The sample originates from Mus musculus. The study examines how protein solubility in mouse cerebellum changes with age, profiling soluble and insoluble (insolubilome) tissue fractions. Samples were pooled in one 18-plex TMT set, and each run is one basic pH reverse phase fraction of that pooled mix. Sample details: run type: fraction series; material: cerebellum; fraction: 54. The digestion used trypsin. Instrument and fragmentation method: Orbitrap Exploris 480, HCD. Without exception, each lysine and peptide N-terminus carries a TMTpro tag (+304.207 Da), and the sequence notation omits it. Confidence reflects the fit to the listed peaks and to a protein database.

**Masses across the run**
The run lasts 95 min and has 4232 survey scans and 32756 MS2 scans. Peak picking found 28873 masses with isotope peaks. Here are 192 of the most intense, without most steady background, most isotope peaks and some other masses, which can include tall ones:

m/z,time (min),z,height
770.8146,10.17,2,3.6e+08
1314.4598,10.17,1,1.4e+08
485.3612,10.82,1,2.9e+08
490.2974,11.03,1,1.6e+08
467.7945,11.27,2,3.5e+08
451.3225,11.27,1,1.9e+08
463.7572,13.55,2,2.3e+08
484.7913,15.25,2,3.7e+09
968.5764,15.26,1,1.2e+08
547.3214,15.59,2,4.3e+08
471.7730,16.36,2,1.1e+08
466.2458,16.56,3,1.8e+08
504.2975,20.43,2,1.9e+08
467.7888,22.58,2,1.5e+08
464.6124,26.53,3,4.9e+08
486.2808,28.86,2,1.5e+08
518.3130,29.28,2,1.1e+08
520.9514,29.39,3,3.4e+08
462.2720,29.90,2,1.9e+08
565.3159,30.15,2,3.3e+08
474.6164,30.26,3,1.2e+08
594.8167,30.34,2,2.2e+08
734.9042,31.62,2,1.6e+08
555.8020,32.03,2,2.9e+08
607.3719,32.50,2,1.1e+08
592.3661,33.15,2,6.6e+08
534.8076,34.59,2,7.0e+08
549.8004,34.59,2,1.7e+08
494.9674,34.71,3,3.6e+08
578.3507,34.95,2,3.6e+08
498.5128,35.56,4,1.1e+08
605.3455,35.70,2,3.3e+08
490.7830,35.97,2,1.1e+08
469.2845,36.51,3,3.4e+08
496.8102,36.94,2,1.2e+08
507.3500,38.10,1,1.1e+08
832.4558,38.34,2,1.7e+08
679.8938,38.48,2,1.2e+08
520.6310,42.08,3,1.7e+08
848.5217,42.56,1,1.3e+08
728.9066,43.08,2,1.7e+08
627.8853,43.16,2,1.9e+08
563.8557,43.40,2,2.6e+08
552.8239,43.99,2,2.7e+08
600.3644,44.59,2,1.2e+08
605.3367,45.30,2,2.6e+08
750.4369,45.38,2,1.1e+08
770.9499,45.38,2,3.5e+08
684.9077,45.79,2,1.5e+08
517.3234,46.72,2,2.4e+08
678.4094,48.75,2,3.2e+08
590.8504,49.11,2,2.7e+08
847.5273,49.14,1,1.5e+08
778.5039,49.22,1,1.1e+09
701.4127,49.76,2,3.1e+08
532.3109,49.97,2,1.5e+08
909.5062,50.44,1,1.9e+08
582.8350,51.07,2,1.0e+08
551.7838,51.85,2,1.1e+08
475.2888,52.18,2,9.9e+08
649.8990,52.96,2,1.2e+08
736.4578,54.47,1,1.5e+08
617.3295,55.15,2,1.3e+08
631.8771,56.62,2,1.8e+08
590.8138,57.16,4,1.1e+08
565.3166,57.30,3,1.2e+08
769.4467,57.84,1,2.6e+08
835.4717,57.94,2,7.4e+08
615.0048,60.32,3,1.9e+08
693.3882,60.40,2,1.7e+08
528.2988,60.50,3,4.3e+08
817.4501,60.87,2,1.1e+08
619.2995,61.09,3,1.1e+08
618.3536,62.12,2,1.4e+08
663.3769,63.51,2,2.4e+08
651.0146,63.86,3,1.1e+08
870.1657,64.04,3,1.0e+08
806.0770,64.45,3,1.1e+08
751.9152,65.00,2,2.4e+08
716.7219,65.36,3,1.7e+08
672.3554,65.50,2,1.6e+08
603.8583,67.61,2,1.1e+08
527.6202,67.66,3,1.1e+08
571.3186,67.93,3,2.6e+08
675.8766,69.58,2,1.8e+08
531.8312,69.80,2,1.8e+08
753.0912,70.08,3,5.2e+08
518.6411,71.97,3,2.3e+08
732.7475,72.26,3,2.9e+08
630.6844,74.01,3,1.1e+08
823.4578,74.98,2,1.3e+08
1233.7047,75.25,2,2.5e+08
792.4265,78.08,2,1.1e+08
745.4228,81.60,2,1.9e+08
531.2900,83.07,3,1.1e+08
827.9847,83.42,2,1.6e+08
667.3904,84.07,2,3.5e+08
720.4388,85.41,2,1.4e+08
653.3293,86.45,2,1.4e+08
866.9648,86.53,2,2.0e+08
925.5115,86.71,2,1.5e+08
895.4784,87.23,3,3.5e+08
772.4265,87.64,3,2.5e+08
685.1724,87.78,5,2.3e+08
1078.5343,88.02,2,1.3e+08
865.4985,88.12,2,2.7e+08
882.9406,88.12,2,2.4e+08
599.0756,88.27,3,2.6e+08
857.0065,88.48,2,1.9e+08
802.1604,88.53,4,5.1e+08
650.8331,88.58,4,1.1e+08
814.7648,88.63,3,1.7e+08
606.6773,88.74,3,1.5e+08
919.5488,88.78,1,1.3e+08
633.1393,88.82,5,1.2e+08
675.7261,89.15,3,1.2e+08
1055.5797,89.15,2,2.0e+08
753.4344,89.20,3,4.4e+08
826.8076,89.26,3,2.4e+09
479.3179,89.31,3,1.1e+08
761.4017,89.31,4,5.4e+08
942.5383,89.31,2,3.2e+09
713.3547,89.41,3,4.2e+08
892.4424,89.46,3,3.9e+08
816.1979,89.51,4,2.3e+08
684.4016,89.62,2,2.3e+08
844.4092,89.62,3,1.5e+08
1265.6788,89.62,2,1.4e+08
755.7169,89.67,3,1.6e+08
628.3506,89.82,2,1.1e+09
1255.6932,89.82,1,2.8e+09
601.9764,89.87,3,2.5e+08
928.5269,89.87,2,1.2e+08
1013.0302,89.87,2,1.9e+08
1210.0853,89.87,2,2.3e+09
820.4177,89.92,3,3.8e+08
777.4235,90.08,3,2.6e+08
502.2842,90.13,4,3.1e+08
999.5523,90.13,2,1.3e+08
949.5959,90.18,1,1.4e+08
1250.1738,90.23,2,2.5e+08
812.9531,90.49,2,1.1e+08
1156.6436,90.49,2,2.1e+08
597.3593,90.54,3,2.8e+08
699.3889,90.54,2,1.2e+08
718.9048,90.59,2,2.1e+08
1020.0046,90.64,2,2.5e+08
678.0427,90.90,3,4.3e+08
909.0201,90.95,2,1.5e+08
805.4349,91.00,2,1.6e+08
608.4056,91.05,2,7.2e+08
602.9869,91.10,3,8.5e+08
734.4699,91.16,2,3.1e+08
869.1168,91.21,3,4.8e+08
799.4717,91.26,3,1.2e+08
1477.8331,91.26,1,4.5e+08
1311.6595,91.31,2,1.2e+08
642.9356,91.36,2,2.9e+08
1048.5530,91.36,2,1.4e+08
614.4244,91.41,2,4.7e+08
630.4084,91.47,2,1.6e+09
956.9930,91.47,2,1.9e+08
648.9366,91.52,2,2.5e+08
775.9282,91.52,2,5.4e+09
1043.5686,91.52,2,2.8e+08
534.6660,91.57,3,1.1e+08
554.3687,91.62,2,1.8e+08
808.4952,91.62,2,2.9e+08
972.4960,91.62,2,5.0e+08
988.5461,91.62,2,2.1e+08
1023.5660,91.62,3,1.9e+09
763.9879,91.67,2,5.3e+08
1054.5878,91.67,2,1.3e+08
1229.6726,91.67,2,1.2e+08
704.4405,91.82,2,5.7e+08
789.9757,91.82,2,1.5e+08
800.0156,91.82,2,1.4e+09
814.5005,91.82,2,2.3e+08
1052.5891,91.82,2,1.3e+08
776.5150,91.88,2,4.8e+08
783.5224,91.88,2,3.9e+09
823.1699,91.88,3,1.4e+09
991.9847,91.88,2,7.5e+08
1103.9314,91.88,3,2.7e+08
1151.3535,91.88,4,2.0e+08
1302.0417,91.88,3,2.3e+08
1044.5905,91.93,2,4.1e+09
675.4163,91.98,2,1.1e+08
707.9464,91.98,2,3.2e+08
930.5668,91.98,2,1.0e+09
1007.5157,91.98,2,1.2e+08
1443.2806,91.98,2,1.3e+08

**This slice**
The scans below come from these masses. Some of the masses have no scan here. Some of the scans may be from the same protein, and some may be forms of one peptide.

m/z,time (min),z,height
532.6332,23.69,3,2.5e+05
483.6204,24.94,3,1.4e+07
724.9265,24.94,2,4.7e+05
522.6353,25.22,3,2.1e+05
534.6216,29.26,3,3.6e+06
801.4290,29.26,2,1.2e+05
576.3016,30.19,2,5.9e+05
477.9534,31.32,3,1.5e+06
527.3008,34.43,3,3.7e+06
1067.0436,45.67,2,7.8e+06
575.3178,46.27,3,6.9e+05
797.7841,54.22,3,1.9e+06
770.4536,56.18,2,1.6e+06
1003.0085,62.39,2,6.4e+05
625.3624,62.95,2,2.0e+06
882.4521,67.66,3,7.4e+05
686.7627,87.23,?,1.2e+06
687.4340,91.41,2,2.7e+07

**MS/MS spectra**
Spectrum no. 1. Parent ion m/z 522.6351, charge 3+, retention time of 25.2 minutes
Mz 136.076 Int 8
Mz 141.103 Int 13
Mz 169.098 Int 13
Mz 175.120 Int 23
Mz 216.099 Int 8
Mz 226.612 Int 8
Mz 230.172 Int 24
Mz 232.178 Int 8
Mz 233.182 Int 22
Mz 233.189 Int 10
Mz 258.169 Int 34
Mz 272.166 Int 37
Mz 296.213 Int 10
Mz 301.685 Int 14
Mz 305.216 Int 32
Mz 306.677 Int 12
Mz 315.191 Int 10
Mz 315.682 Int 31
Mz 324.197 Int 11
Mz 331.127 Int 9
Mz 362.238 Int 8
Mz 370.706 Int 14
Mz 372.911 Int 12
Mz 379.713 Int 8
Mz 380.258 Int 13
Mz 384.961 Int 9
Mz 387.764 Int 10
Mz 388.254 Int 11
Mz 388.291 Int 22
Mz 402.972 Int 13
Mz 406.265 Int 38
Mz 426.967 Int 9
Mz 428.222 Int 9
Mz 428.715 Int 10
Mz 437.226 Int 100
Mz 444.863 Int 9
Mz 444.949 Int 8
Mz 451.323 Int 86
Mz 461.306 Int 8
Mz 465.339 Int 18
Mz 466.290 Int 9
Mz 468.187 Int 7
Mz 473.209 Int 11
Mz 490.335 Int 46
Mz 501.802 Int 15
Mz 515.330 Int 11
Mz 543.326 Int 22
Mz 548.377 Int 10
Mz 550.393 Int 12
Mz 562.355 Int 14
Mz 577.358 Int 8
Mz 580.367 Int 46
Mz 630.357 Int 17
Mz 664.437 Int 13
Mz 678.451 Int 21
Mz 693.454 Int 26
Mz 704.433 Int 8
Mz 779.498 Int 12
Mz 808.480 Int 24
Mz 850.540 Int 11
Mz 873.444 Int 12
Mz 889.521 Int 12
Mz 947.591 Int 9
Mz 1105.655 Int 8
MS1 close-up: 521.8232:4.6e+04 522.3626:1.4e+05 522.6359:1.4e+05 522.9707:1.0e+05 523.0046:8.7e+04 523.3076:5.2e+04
Call: THSQDIEK [almost certain]
Protein: Tyrosine-protein kinase Fes/Fps (Fes, P16879)
Interpreted peaks: y1 at 451.323; y2 at 580.367; y3 at 693.454; y4 at 808.480; b1 at 406.265; b2 at 543.326; b2^2 at 272.166; b3 at 630.357; b3^2 at 315.682; b4^2 at 379.713; b5 at 873.444; b5^2 at 437.226; y2-H2O at 562.355; b3-H2O^2 at 306.677; b4-H2O^2 at 370.706; b5-H2O^2 at 428.222; b5-NH3^2 at 428.715; a2 at 515.330; internal-SQ at 216.099; internal-SQD at 331.127; internal-HSQD at 468.187; cleaved tag at 305.216

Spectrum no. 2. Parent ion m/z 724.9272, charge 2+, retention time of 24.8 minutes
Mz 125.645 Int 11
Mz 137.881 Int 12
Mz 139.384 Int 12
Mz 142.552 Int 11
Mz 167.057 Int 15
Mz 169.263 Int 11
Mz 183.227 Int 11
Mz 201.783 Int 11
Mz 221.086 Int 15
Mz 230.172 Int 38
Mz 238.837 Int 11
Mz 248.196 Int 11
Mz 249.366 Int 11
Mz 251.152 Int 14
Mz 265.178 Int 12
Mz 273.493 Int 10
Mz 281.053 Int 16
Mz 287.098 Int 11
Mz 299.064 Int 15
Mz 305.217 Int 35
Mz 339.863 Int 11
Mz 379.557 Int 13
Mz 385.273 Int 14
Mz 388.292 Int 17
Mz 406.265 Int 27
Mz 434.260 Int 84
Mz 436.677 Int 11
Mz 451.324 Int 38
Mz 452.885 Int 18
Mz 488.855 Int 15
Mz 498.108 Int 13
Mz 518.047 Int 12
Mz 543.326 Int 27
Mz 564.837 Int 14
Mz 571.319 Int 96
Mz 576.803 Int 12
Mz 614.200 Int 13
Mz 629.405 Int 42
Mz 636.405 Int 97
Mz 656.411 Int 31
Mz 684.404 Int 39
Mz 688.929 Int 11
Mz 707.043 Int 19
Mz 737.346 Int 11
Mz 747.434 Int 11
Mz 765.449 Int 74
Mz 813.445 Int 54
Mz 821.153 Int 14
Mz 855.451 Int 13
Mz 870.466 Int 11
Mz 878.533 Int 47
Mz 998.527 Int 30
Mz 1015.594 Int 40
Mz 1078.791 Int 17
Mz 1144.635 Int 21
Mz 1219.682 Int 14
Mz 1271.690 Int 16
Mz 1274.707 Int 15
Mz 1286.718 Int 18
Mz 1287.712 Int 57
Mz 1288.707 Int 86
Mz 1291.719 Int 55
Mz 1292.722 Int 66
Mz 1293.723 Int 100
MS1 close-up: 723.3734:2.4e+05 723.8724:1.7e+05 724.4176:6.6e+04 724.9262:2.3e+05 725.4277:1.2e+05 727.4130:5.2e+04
Call: EHLEGQK [almost certain]
Protein: Zinc finger RNA-binding protein (Zfr, O88532)
Interpreted peaks: y1 at 451.324; y3 at 636.405; y4 at 765.449; y5 at 878.533; y6 at 1015.594; b1 at 434.260; b2 at 571.319; b3 at 684.404; b4 at 813.445; b5 at 870.466; b6 at 998.527; y4-H2O at 747.434; a1 at 406.265; a2 at 543.326; a3 at 656.411; internal-HL at 251.152; cleaved tag at 305.217

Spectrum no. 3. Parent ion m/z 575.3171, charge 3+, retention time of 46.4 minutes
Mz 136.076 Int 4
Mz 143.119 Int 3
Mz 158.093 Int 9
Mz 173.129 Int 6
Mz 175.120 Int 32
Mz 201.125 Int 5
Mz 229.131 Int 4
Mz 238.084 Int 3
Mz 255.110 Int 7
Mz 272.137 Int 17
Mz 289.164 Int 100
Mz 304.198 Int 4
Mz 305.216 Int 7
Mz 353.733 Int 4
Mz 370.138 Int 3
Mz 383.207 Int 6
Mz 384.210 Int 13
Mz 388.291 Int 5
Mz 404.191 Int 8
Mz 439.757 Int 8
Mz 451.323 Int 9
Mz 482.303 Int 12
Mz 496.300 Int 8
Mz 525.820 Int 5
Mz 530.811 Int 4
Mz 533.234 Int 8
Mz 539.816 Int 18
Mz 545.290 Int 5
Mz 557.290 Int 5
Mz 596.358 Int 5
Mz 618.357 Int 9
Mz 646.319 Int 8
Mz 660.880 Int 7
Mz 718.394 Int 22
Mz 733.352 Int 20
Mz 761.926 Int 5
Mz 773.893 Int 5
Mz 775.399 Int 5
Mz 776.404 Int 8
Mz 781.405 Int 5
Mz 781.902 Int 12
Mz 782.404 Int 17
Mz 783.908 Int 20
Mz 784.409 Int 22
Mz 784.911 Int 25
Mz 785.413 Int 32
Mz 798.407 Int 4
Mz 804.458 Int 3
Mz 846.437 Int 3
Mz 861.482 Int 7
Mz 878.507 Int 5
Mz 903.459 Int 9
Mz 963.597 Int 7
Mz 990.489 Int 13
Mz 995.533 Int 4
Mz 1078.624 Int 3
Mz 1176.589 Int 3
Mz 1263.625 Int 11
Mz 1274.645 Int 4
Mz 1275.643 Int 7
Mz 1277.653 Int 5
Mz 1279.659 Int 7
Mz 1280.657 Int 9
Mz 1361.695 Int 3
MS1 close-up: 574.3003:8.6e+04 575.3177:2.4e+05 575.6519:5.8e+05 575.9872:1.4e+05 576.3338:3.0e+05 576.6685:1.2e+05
Call: RSSVSGISLEDNR [almost certain]
Protein: PDZ and LIM domain protein 4 (Pdlim4, P70271)
Interpreted peaks: y1 at 175.120; y2 at 289.164; y3 at 404.191; y4 at 533.234; y5 at 646.319; y6 at 733.352; y7 at 846.437; y8 at 903.459; y9 at 990.489; y11 at 1176.589; y12 at 1263.625; b6 at 878.507; b6^2 at 439.757; b7^2 at 496.300; b8 at 1078.624; b8^2 at 539.816; b9^2 at 596.358; b10^2 at 660.880; b11^2 at 718.394; y1-NH3 at 158.093; y2-NH3 at 272.137; b3-NH3 at 618.357; b5-NH3 at 804.458; b6-NH3 at 861.482; b8-H2O^2 at 530.811; internal-IS-CO at 173.129; internal-IS at 201.125; cleaved tag at 305.216

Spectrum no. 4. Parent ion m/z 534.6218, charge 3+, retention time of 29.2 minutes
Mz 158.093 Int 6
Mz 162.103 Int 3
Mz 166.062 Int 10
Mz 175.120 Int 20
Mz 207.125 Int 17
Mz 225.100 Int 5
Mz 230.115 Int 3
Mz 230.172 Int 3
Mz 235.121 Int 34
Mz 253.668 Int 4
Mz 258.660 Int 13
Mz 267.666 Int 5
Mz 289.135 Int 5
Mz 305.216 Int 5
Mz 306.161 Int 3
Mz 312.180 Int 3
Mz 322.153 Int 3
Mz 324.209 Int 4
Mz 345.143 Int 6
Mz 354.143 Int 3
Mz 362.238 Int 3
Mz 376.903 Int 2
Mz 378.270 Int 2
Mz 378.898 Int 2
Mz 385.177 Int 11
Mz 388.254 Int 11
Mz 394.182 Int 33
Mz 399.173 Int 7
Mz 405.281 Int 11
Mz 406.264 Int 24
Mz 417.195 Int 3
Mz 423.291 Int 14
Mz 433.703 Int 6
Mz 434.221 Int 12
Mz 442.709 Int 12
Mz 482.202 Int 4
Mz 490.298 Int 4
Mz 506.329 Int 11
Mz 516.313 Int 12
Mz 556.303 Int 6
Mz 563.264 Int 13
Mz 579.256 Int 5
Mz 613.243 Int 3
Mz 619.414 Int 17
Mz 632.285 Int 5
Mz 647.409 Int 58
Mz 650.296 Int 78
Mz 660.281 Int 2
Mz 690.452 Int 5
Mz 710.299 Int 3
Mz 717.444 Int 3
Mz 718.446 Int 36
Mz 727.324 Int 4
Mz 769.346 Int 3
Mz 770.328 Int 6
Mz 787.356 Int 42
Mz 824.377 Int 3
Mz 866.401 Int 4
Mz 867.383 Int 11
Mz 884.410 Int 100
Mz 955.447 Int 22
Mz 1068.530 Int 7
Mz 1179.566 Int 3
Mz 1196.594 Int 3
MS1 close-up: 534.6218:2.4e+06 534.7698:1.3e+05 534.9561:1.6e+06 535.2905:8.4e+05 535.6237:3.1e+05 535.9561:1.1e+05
Call: TQLAPHSEQMR [almost certain]
Protein: Apolipoprotein A-I (Apoa1, Q00623)
Interpreted peaks: y1 at 175.120; y2 at 306.161; y3 at 434.221; y4 at 563.264; y5 at 650.296; y6 at 787.356; y6^2 at 394.182; y7 at 884.410; y7^2 at 442.709; y8 at 955.447; y9 at 1068.530; y10 at 1196.594; b1 at 406.264; b3 at 647.409; b4 at 718.446; y1-NH3 at 158.093; y2-NH3 at 289.135; y3-NH3 at 417.195; y5-H2O at 632.285; y6-H2O at 769.346; y6-NH3 at 770.328; y6-H2O^2 at 385.177; y7-H2O at 866.401; y7-NH3 at 867.383; y7-H2O^2 at 433.703; y10-NH3 at 1179.566; b2-H2O at 516.313; a1 at 378.270; a2 at 506.329; a3 at 619.414; a4 at 690.452; internal-PH-CO at 207.125; internal-HS at 225.100; internal-PH at 235.121; internal-PHS at 322.153; internal-SEQ at 345.143; internal-HSE at 354.143; internal-HSEQ at 482.202; internal-PHSEQ at 579.256; internal-PHSEQM at 710.299; cleaved tag at 305.216

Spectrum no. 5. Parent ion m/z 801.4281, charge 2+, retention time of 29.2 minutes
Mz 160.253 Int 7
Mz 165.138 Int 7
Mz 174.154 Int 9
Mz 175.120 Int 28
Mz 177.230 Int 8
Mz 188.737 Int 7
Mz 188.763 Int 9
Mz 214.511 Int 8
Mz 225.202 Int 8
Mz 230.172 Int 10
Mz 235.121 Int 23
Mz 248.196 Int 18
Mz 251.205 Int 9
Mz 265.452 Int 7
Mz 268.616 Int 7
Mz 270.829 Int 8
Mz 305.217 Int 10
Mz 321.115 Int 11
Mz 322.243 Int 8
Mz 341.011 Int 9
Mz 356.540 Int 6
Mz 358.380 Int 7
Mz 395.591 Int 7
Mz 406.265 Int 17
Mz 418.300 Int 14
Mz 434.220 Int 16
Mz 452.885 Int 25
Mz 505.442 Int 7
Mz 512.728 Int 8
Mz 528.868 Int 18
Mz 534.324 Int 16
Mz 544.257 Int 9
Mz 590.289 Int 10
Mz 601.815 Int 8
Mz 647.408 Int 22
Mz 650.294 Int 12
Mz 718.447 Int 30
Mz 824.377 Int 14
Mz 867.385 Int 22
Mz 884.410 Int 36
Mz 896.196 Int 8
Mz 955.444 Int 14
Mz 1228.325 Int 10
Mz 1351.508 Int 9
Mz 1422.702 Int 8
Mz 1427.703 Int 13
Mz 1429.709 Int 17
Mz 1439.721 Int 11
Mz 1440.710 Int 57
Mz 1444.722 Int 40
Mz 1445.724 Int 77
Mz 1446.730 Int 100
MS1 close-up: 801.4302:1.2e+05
The same neutral mass as scan 4, in a different charge state and at about the same time. Recurring here: that scan's b1, b3, b4, y1, y3, y5, y7 and y8.
Call: TQLAPHSEQMR [almost certain]
Protein: Apolipoprotein A-I (Apoa1, Q00623)
Interpreted peaks: y1 at 175.120; y3 at 434.220; y5 at 650.294; y7 at 884.410; y8 at 955.444; b1 at 406.265; b2 at 534.324; b3 at 647.408; b4 at 718.447; y7-NH3 at 867.385; y10-NH3^2 at 590.289; cleaved tag at 305.217

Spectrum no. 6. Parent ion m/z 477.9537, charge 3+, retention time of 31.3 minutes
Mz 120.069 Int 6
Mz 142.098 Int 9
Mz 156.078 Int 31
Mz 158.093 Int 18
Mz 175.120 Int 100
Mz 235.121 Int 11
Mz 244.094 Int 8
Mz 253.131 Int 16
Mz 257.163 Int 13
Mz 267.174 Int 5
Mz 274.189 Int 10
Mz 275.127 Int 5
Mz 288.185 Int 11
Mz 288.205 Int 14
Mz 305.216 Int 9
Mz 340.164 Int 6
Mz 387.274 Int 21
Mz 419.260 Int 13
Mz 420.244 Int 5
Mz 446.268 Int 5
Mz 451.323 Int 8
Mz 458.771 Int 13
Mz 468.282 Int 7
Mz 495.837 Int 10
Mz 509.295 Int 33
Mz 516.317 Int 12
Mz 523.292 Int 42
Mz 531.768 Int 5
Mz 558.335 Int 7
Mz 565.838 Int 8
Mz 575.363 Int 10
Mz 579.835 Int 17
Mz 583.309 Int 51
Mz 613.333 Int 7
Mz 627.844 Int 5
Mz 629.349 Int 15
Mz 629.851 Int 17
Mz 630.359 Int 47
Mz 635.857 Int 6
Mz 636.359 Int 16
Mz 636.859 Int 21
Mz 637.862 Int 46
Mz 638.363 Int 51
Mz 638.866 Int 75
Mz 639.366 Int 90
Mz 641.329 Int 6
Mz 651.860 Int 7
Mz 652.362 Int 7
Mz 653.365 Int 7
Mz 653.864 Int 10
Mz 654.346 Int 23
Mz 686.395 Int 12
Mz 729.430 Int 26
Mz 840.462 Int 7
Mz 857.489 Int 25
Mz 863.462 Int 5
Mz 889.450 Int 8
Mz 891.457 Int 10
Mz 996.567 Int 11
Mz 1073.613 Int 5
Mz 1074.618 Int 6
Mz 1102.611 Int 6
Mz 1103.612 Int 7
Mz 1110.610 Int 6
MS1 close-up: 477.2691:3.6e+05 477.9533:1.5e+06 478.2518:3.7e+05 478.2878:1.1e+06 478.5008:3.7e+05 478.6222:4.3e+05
Call: NRQVNELVR [almost certain]
Protein: Platelet-activating factor acetylhydrolase IB subunit alpha1 (Pafah1b3, Q61205)
Interpreted peaks: y1 at 175.120; y2 at 274.189; y3 at 387.274; y4 at 516.317; y5 at 630.359; y6 at 729.430; y7 at 857.489; b1 at 419.260; b2 at 575.363; b2^2 at 288.185; b5^2 at 458.771; b6^2 at 523.292; b7^2 at 579.835; y1-NH3 at 158.093; y2-NH3 at 257.163; y5-NH3 at 613.333; y7-NH3 at 840.462; y7-H2O^2 at 420.244; y8-NH3 at 996.567; b2-NH3 at 558.335; b3-NH3 at 686.395; cleaved tag at 305.216

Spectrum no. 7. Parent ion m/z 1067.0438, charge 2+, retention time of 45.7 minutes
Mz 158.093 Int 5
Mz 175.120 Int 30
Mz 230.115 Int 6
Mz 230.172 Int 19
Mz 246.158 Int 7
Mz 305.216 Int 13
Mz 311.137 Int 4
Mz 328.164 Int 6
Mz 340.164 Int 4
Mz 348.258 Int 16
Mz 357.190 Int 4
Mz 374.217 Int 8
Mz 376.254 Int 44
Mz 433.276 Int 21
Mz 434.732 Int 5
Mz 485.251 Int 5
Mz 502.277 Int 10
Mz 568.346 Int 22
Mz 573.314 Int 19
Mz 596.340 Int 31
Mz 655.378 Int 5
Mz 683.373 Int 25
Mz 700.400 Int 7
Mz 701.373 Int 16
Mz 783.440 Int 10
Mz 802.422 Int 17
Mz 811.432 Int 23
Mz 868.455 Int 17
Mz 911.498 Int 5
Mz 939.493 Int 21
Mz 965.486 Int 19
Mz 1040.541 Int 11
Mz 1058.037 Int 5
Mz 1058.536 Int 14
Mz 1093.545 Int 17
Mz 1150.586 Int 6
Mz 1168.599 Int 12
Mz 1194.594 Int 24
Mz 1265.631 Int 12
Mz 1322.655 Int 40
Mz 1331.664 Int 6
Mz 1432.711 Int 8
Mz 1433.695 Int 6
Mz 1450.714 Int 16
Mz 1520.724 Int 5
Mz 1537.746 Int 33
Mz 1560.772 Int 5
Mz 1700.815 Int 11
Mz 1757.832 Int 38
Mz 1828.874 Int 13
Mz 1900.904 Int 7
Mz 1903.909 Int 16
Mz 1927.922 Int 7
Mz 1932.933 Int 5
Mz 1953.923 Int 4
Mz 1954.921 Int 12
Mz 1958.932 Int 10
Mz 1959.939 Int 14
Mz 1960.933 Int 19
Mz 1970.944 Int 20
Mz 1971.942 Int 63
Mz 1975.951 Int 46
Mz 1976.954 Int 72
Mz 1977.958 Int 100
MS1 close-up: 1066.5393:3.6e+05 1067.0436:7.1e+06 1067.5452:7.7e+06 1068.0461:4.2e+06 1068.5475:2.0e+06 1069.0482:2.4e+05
Call: AGYSQGATQYTQAQQAR [almost certain]
Protein: Zinc finger RNA-binding protein (Zfr, O88532)
Interpreted peaks: y1 at 175.120; y2 at 246.158; y3 at 374.217; y4 at 502.277; y5 at 573.314; y6 at 701.373; y7 at 802.422; y8 at 965.486; y9 at 1093.545; y10 at 1194.594; y11 at 1265.631; y12 at 1322.655; y13 at 1450.714; y14 at 1537.746; y15 at 1700.815; y16 at 1757.832; b1 at 376.254; b2 at 433.276; b3 at 596.340; b4 at 683.373; b5 at 811.432; b6 at 868.455; b7 at 939.493; b8 at 1040.541; b9 at 1168.599; b10 at 1331.664; b11 at 1432.711; b12 at 1560.772; y1-NH3 at 158.093; y3-NH3 at 357.190; y4-NH3 at 485.251; y13-NH3 at 1433.695; y14-NH3 at 1520.724; b9-H2O at 1150.586; a1 at 348.258; a3 at 568.346; a4 at 655.378; a5 at 783.440; a7 at 911.498; prec-H2O^2 at 1058.037; prec-NH3^2 at 1058.536; internal-TQ at 230.115; internal-QAQ at 328.164; cleaved tag at 305.216

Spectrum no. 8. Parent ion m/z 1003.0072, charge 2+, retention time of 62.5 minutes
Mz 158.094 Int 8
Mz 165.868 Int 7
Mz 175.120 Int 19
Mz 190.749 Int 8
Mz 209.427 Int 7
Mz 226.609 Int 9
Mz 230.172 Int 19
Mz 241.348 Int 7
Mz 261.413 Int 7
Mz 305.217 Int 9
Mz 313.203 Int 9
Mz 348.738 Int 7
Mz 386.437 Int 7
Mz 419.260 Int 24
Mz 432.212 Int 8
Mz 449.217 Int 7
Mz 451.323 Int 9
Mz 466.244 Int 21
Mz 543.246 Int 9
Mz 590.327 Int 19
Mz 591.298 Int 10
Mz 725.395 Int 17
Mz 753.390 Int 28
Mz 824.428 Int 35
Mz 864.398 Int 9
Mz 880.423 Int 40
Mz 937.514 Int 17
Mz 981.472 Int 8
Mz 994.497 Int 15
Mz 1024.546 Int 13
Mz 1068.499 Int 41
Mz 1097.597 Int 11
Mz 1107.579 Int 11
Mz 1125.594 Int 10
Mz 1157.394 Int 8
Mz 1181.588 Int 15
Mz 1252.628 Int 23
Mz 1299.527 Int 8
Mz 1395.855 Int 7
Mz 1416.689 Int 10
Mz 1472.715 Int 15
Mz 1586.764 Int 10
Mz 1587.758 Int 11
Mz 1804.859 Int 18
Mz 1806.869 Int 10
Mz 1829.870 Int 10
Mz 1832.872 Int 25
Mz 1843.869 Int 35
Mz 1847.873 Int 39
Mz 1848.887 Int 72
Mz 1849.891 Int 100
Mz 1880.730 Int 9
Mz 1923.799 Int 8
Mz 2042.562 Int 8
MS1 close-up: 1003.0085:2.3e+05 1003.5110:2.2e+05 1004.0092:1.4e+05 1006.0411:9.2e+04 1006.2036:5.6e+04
Call: NNGYAISTPTSEQYR [almost certain]
Protein: 2-oxoisovalerate dehydrogenase subunit alpha, mitochondrial (Bckdha, P50136)
Interpreted peaks: y1 at 175.120; y3 at 466.244; y7 at 880.423; y8 at 981.472; y9 at 1068.499; y10 at 1181.588; y10^2 at 591.298; y11 at 1252.628; y13 at 1472.715; y14 at 1586.764; b1 at 419.260; b3 at 590.327; b4 at 753.390; b5 at 824.428; b6 at 937.514; b7 at 1024.546; b8 at 1125.594; y1-NH3 at 158.094; y3-NH3 at 449.217; b8-H2O at 1107.579; a4 at 725.395; a8 at 1097.597; prec-NH3^2 at 994.497; internal-PTSEQ at 543.246; cleaved tag at 305.217; y14 13C at 1587.758

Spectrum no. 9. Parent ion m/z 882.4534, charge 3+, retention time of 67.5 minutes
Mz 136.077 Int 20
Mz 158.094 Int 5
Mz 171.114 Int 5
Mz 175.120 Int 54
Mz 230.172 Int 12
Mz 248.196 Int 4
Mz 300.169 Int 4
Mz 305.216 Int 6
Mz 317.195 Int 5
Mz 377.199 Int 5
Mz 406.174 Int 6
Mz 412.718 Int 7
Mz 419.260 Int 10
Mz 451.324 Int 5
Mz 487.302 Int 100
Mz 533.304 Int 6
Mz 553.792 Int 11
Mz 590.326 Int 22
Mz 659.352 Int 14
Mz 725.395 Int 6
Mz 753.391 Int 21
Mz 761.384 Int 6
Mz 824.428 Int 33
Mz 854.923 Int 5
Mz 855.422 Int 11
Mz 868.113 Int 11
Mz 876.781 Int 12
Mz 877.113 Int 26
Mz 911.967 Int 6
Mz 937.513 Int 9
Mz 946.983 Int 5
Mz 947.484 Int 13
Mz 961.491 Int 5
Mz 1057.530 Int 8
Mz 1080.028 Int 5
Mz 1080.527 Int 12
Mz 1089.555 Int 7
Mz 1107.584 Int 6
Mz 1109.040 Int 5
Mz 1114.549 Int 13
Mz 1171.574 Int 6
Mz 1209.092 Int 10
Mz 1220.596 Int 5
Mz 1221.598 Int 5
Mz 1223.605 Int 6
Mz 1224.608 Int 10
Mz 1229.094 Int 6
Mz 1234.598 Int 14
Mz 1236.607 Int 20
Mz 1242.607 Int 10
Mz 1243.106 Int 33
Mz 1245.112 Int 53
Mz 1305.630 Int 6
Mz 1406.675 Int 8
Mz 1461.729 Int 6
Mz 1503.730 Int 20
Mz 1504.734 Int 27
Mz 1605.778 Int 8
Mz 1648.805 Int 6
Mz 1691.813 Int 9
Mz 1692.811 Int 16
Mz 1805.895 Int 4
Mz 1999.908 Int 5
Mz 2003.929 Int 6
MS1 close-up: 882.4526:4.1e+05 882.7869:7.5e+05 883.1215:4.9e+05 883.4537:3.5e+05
Compared with scan 8, the neutral mass is about 640.34 Da heavier. Shared peaks include that scan's b1, b3, b4, b5, b6 and y1.
Call: NNGYAISTPTSEQYRGDGIAAR [almost certain]
Protein: 2-oxoisovalerate dehydrogenase subunit alpha, mitochondrial (Bckdha, P50136)
Interpreted peaks: y1 at 175.120; y3 at 317.195; y5 at 487.302; y7 at 659.352; y10^2 at 553.792; y16^2 at 854.923; y18^2 at 946.983; b1 at 419.260; b2 at 533.304; b3 at 590.326; b4 at 753.391; b5 at 824.428; b6 at 937.513; b17^2 at 1080.028; y1-NH3 at 158.094; y3-NH3 at 300.169; y9-NH3 at 961.491; y10-NH3 at 1089.555; y12-NH3 at 1305.630; y13-NH3 at 1406.675; y14-NH3 at 1503.730; y16-NH3 at 1691.813; b8-H2O at 1107.584; a4 at 725.395; prec-NH3^3 at 876.781; internal-GI at 171.114; internal-NGYA at 406.174; imm. Y at 136.077; cleaved tag at 305.216; y16^2 13C at 855.422; prec-NH3^3 13C at 877.113; b17^2 13C at 1080.527; y14-NH3 13C at 1504.734; y16-NH3 13C at 1692.811

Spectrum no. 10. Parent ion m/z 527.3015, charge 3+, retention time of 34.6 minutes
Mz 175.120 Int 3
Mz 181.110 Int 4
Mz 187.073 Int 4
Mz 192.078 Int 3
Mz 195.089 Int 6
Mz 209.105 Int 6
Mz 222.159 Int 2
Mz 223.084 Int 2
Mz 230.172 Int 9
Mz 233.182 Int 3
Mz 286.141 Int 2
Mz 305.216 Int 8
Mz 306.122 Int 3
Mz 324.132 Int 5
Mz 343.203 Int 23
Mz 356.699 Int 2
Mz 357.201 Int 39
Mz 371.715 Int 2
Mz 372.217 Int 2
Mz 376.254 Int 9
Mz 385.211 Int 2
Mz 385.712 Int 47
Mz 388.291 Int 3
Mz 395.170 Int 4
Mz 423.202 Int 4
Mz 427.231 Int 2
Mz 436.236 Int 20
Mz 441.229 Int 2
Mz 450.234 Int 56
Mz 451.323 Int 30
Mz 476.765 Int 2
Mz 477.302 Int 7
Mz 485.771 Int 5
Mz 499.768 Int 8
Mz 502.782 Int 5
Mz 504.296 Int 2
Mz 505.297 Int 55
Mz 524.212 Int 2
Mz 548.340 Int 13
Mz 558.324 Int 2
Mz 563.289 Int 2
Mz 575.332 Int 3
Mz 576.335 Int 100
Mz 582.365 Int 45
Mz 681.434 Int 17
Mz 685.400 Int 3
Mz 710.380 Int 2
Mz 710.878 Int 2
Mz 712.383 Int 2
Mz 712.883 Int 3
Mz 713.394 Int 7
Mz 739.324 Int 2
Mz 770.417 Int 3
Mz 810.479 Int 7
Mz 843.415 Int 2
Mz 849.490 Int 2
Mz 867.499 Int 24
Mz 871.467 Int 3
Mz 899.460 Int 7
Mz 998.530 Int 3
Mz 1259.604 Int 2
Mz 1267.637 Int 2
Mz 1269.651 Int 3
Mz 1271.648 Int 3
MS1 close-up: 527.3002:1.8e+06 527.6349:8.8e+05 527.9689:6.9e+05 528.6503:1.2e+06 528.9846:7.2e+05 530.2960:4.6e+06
Call: AEAHGEVMK [almost certain]
Protein: Family with sequence similarity 98, member C (Fam98c, E9PYD1)
Interpreted peaks: y1 at 451.323; y2 at 582.365; y3 at 681.434; y4 at 810.479; y5 at 867.499; y6^2 at 502.782; b1 at 376.254; b2 at 505.297; b3 at 576.335; b4 at 713.394; b4^2 at 357.201; b5 at 770.417; b5^2 at 385.712; b6 at 899.460; b6^2 at 450.234; b7 at 998.530; b7^2 at 499.768; y5-H2O at 849.490; b3-H2O at 558.324; b6-H2O^2 at 441.229; a2 at 477.302; a3 at 548.340; a4 at 685.400; a6 at 871.467; internal-AH-CO at 181.110; internal-GE at 187.073; internal-HG at 195.089; internal-AH at 209.105; internal-GEV at 286.141; internal-HGE-H2O at 306.122; internal-HGE at 324.132; internal-EAHG at 395.170; internal-HGEV at 423.202; cleaved tag at 305.216

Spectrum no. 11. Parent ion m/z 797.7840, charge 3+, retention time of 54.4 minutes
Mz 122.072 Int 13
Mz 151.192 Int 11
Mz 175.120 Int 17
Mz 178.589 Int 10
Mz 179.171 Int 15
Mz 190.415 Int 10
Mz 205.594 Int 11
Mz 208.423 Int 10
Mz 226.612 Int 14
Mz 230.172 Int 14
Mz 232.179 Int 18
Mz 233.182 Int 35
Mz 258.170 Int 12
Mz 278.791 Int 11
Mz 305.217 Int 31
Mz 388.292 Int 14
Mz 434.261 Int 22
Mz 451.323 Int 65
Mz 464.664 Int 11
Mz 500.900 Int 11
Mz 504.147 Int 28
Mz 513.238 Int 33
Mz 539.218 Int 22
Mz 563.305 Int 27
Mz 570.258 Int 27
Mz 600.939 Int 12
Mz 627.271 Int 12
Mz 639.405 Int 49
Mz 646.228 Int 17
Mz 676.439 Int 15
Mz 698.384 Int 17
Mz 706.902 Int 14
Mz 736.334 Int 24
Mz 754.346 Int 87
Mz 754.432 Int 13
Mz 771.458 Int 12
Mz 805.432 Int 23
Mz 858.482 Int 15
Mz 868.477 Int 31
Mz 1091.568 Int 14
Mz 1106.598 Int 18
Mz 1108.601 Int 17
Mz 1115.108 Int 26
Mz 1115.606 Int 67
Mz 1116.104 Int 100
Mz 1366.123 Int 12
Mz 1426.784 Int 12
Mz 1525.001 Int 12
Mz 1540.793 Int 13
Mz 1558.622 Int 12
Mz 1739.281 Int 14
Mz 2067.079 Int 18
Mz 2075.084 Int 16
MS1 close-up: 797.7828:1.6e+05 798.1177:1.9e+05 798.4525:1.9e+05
Call: EELETANKNDSTK [almost certain]
Protein: DNA topoisomerase 2-beta (Top2b, Q64511)
Interpreted peaks: y1 at 451.323; y3 at 639.405; y4 at 754.432; y5 at 868.477; y10^2 at 858.482; b1 at 434.261; b2 at 563.305; b4 at 805.432; b7 at 1091.568; cleaved tag at 305.217

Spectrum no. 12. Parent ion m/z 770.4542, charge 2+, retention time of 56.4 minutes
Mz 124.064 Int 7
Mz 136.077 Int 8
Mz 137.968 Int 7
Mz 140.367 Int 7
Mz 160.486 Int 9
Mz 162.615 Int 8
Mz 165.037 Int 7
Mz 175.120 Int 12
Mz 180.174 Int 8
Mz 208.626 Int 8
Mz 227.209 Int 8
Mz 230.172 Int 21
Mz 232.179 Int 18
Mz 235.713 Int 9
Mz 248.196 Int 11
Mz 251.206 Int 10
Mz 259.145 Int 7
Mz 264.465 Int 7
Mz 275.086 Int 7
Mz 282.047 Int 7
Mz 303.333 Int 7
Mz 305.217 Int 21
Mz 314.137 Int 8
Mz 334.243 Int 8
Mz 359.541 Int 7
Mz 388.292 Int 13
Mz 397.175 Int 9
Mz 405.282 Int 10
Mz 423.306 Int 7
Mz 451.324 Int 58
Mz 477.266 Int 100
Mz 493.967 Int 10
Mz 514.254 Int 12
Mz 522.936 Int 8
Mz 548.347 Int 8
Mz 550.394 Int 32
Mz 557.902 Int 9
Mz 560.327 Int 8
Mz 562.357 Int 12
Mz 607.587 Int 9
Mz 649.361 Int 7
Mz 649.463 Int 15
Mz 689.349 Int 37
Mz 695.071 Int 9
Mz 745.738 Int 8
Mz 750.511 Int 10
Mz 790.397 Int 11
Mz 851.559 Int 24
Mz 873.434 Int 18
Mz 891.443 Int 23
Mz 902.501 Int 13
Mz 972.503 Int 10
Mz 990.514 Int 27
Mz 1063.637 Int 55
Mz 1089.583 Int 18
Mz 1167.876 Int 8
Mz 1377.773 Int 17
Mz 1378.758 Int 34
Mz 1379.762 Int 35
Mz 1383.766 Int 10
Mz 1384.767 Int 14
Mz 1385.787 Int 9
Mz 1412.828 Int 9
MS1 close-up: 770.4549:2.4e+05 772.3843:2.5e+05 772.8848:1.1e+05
Call: GDPDTTVVK [almost certain]
Protein: DNA topoisomerase 2-beta (Top2b, Q64511)
Interpreted peaks: y1 at 451.324; y2 at 550.394; y3 at 649.463; y4 at 750.511; y5 at 851.559; y7 at 1063.637; b2 at 477.266; b4 at 689.349; b5 at 790.397; b6 at 891.443; b7 at 990.514; b8 at 1089.583; b6-H2O at 873.434; b7-H2O at 972.503; a1 at 334.243; internal-PDT at 314.137; internal-PDTTV at 514.254; cleaved tag at 305.217

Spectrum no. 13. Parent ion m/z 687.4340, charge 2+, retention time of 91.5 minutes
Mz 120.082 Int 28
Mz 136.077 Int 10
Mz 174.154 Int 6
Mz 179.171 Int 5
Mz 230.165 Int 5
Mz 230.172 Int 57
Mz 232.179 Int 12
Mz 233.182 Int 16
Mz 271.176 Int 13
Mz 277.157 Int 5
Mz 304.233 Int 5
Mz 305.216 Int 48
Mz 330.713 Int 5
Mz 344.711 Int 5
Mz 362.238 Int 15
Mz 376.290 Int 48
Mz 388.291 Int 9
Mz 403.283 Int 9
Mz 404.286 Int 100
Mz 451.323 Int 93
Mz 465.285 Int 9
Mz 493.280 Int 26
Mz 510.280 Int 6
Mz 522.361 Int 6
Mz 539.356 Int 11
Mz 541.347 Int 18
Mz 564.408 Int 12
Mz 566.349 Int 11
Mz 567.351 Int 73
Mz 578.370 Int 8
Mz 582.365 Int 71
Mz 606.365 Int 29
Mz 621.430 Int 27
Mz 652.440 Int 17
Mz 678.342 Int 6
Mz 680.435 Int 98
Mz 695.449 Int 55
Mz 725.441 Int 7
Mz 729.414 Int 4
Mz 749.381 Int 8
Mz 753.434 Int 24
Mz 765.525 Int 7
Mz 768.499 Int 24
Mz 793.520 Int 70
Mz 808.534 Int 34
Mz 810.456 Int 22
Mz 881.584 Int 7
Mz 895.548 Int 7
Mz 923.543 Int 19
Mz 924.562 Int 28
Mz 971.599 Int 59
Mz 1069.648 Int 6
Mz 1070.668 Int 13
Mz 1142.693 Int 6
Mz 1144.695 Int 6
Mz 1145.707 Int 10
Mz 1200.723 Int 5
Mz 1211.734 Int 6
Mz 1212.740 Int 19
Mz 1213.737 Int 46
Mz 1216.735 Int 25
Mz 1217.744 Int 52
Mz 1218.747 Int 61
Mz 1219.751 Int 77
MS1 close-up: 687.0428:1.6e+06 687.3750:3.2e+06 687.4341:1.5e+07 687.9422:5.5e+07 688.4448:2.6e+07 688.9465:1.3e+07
Call: GMLFGLK [almost certain]
Protein: Kinase suppressor of Ras 2 (Ksr2, Q3UVC0)
Interpreted peaks: y1 at 451.323; y2 at 564.408; y3 at 621.430; y4 at 768.499; y5 at 881.584; b1 at 362.238; b2 at 493.280; b3 at 606.365; b4 at 753.434; b5 at 810.456; b6 at 923.543; a2 at 465.285; a3 at 578.370; a4 at 725.441; a6 at 895.548; imm. F at 120.082; cleaved tag at 305.216

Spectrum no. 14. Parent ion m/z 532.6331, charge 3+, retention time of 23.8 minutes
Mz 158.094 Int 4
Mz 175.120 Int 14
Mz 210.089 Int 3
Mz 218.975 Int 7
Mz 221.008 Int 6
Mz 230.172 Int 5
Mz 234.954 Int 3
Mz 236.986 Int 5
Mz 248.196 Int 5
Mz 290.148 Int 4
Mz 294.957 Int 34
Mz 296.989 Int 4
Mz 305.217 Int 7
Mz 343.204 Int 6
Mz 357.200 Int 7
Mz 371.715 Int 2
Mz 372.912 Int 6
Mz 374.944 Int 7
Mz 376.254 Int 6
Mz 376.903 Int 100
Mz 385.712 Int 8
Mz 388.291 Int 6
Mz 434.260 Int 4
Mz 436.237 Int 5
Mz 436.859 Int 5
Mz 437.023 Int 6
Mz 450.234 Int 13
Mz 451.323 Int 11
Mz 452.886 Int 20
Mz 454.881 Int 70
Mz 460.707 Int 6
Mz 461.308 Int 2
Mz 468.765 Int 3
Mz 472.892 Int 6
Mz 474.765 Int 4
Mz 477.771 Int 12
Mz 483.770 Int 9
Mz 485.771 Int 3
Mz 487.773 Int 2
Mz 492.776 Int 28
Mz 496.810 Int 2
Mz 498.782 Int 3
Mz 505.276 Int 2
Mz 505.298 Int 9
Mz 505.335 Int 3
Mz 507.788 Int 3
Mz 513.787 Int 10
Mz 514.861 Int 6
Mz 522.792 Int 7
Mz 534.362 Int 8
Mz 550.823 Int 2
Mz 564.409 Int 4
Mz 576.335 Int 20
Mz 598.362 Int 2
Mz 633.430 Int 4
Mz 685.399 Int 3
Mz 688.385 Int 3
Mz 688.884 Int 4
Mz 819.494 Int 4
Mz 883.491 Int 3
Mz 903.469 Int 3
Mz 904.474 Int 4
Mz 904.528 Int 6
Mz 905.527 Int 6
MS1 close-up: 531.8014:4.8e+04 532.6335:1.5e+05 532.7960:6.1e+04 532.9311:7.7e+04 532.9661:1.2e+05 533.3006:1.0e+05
Compared with scan 10, this peptide measures about 15.99 Da heavier. Shared peaks include scan 10's b1, b2, b3, b4^2, b5^2, b6^2 and y1. Moved by the same mass: that scan's y2 to 598.362, y5 to 883.491.
Call: AEAHGEVM[Oxidation]K [highly likely]
Protein: Family with sequence similarity 98, member C (Fam98c, E9PYD1)
Interpreted peaks: y1 at 451.323; y2 at 598.362; y5 at 883.491; b1 at 376.254; b2 at 505.298; b3 at 576.335; b4^2 at 357.200; b5^2 at 385.712; b6^2 at 450.234; y2-CH4SO at 534.362; y3-CH4SO at 633.430; y5-CH4SO at 819.494; cleaved tag at 305.217

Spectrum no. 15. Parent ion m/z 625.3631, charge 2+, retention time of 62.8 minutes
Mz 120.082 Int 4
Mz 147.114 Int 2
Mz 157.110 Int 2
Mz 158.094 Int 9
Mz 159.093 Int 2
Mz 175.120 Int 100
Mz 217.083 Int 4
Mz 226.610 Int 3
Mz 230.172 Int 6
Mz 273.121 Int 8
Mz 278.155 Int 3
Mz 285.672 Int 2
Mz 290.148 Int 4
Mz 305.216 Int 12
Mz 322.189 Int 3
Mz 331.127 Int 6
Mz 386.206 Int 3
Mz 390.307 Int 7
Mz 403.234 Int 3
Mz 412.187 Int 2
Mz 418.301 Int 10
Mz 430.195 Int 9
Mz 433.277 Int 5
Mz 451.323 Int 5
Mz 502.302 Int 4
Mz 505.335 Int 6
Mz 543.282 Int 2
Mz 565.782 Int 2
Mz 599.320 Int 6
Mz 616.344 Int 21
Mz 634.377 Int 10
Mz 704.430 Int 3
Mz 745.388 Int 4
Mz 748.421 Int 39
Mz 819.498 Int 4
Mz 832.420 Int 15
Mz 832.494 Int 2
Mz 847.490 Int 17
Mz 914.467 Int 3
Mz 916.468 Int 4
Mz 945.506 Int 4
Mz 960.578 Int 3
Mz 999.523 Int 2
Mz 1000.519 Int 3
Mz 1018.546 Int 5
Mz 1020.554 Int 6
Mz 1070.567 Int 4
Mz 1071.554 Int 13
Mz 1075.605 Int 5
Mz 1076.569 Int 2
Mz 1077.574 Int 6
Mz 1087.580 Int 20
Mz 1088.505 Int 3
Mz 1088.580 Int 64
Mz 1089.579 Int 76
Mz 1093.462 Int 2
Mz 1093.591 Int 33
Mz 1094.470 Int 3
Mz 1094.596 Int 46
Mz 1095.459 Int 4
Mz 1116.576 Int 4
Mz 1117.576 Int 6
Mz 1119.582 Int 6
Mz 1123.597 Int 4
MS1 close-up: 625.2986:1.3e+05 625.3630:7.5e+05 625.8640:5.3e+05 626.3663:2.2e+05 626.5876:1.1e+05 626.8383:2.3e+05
Call: LSENVIDR [almost certain]
Protein: MICOS complex subunit Mic19 (Chchd3, Q9CRB9)
Interpreted peaks: y1 at 175.120; y2 at 290.148; y3 at 403.234; y4 at 502.302; y5 at 616.344; y6 at 745.388; y7 at 832.420; b1 at 418.301; b2 at 505.335; b3 at 634.377; b4 at 748.421; b5 at 847.490; b6 at 960.578; b7 at 1075.605; y1-H2O at 157.110; y1-NH3 at 158.094; y2-NH3 at 273.121; y3-NH3 at 386.206; y5-NH3 at 599.320; a1 at 390.307; a5 at 819.498; internal-SE at 217.083; internal-SEN at 331.127; internal-SENV at 430.195; cleaved tag at 305.216

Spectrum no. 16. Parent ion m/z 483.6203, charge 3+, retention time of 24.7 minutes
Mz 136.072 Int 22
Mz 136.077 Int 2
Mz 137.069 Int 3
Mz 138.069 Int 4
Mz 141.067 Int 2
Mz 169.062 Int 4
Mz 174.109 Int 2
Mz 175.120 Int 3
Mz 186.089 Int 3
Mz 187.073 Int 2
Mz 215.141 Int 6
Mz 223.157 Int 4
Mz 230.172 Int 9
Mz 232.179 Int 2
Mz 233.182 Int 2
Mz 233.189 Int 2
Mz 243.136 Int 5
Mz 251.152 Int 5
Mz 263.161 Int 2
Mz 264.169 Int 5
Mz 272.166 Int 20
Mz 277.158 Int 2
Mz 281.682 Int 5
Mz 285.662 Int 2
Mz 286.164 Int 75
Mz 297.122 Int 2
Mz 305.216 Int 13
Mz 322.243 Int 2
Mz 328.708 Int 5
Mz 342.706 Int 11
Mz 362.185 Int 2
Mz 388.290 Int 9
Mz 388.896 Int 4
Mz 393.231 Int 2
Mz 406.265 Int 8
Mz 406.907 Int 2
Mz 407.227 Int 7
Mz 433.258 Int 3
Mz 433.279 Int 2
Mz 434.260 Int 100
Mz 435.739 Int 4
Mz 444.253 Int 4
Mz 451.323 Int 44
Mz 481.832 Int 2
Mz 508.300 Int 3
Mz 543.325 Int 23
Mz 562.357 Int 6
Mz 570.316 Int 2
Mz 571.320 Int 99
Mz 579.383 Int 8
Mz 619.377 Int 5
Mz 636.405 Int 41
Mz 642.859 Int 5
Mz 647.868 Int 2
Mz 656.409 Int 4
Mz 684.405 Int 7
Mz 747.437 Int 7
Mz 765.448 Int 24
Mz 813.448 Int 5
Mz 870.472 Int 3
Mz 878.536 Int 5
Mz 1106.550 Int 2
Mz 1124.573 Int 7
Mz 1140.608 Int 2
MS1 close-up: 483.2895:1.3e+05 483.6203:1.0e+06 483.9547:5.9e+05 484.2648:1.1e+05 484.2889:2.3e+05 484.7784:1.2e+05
Same neutral mass as scan 2, at another charge and at about the same time. Recurring here: scan 2's b2, b3, b4, b5, y1, y3, y4 and y5.
Call: EHLEGQK [almost certain]
Protein: Zinc finger RNA-binding protein (Zfr, O88532)
Interpreted peaks: y1 at 451.323; y2 at 579.383; y3 at 636.405; y4 at 765.448; y5 at 878.536; y6^2 at 508.300; b1 at 434.260; b2 at 571.320; b2^2 at 286.164; b3 at 684.405; b3^2 at 342.706; b4 at 813.448; b4^2 at 407.227; b5 at 870.472; b5^2 at 435.739; y2-NH3 at 562.357; y2-NH3^2 at 281.682; y3-NH3 at 619.377; y4-H2O at 747.437; b2-H2O^2 at 277.158; a1 at 406.265; a2 at 543.325; a3 at 656.409; internal-EG-H2O at 169.062; internal-GQ at 186.089; internal-EG at 187.073; internal-LE-CO at 215.141; internal-HL-CO at 223.157; internal-LE at 243.136; internal-HL at 251.152; cleaved tag at 305.216

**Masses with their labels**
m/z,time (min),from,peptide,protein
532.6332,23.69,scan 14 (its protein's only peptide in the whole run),AEAHGEVM[Oxidation]K,Fam98c (rests on one peptide)
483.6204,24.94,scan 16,EHLEGQK,Zfr
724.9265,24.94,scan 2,EHLEGQK,Zfr
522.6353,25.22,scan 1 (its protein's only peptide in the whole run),THSQDIEK,Fes (rests on one peptide)
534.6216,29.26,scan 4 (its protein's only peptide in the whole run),TQLAPHSEQMR,Apoa1 (rests on one peptide)
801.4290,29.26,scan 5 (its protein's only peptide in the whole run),TQLAPHSEQMR,Apoa1 (rests on one peptide)
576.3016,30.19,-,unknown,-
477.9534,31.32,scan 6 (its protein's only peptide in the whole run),NRQVNELVR,Pafah1b3 (rests on one peptide)
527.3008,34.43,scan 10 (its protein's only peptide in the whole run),AEAHGEVMK,Fam98c (rests on one peptide)
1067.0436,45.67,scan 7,AGYSQGATQYTQAQQAR,Zfr
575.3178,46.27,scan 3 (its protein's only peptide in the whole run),RSSVSGISLEDNR,Pdlim4 (rests on one peptide)
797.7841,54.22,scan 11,EELETANKNDSTK,Top2b
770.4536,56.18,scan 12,GDPDTTVVK,Top2b
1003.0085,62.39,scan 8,NNGYAISTPTSEQYR,Bckdha
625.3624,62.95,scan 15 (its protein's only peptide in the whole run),LSENVIDR,Chchd3 (rests on one peptide)
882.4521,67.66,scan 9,NNGYAISTPTSEQYRGDGIAAR,Bckdha
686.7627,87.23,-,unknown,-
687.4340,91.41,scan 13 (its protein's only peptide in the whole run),GMLFGLK,Ksr2 (rests on one peptide)

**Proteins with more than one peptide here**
- Scans 2, 7 and 16: 2 peptides of Zinc finger RNA-binding protein (Zfr, O88532). These scans cover residues 192-208 and 348-354 of its 1074 residues.
- Scans 8 and 9: 2 peptides of 2-oxoisovalerate dehydrogenase subunit alpha, mitochondrial (Bckdha, P50136). These scans cover residues 263-284 of its 442 residues.
- Scans 11 and 12: 2 peptides of DNA topoisomerase 2-beta (Top2b, Q64511). These scans cover residues 23-35 and 1251-1259 of its 1612 residues.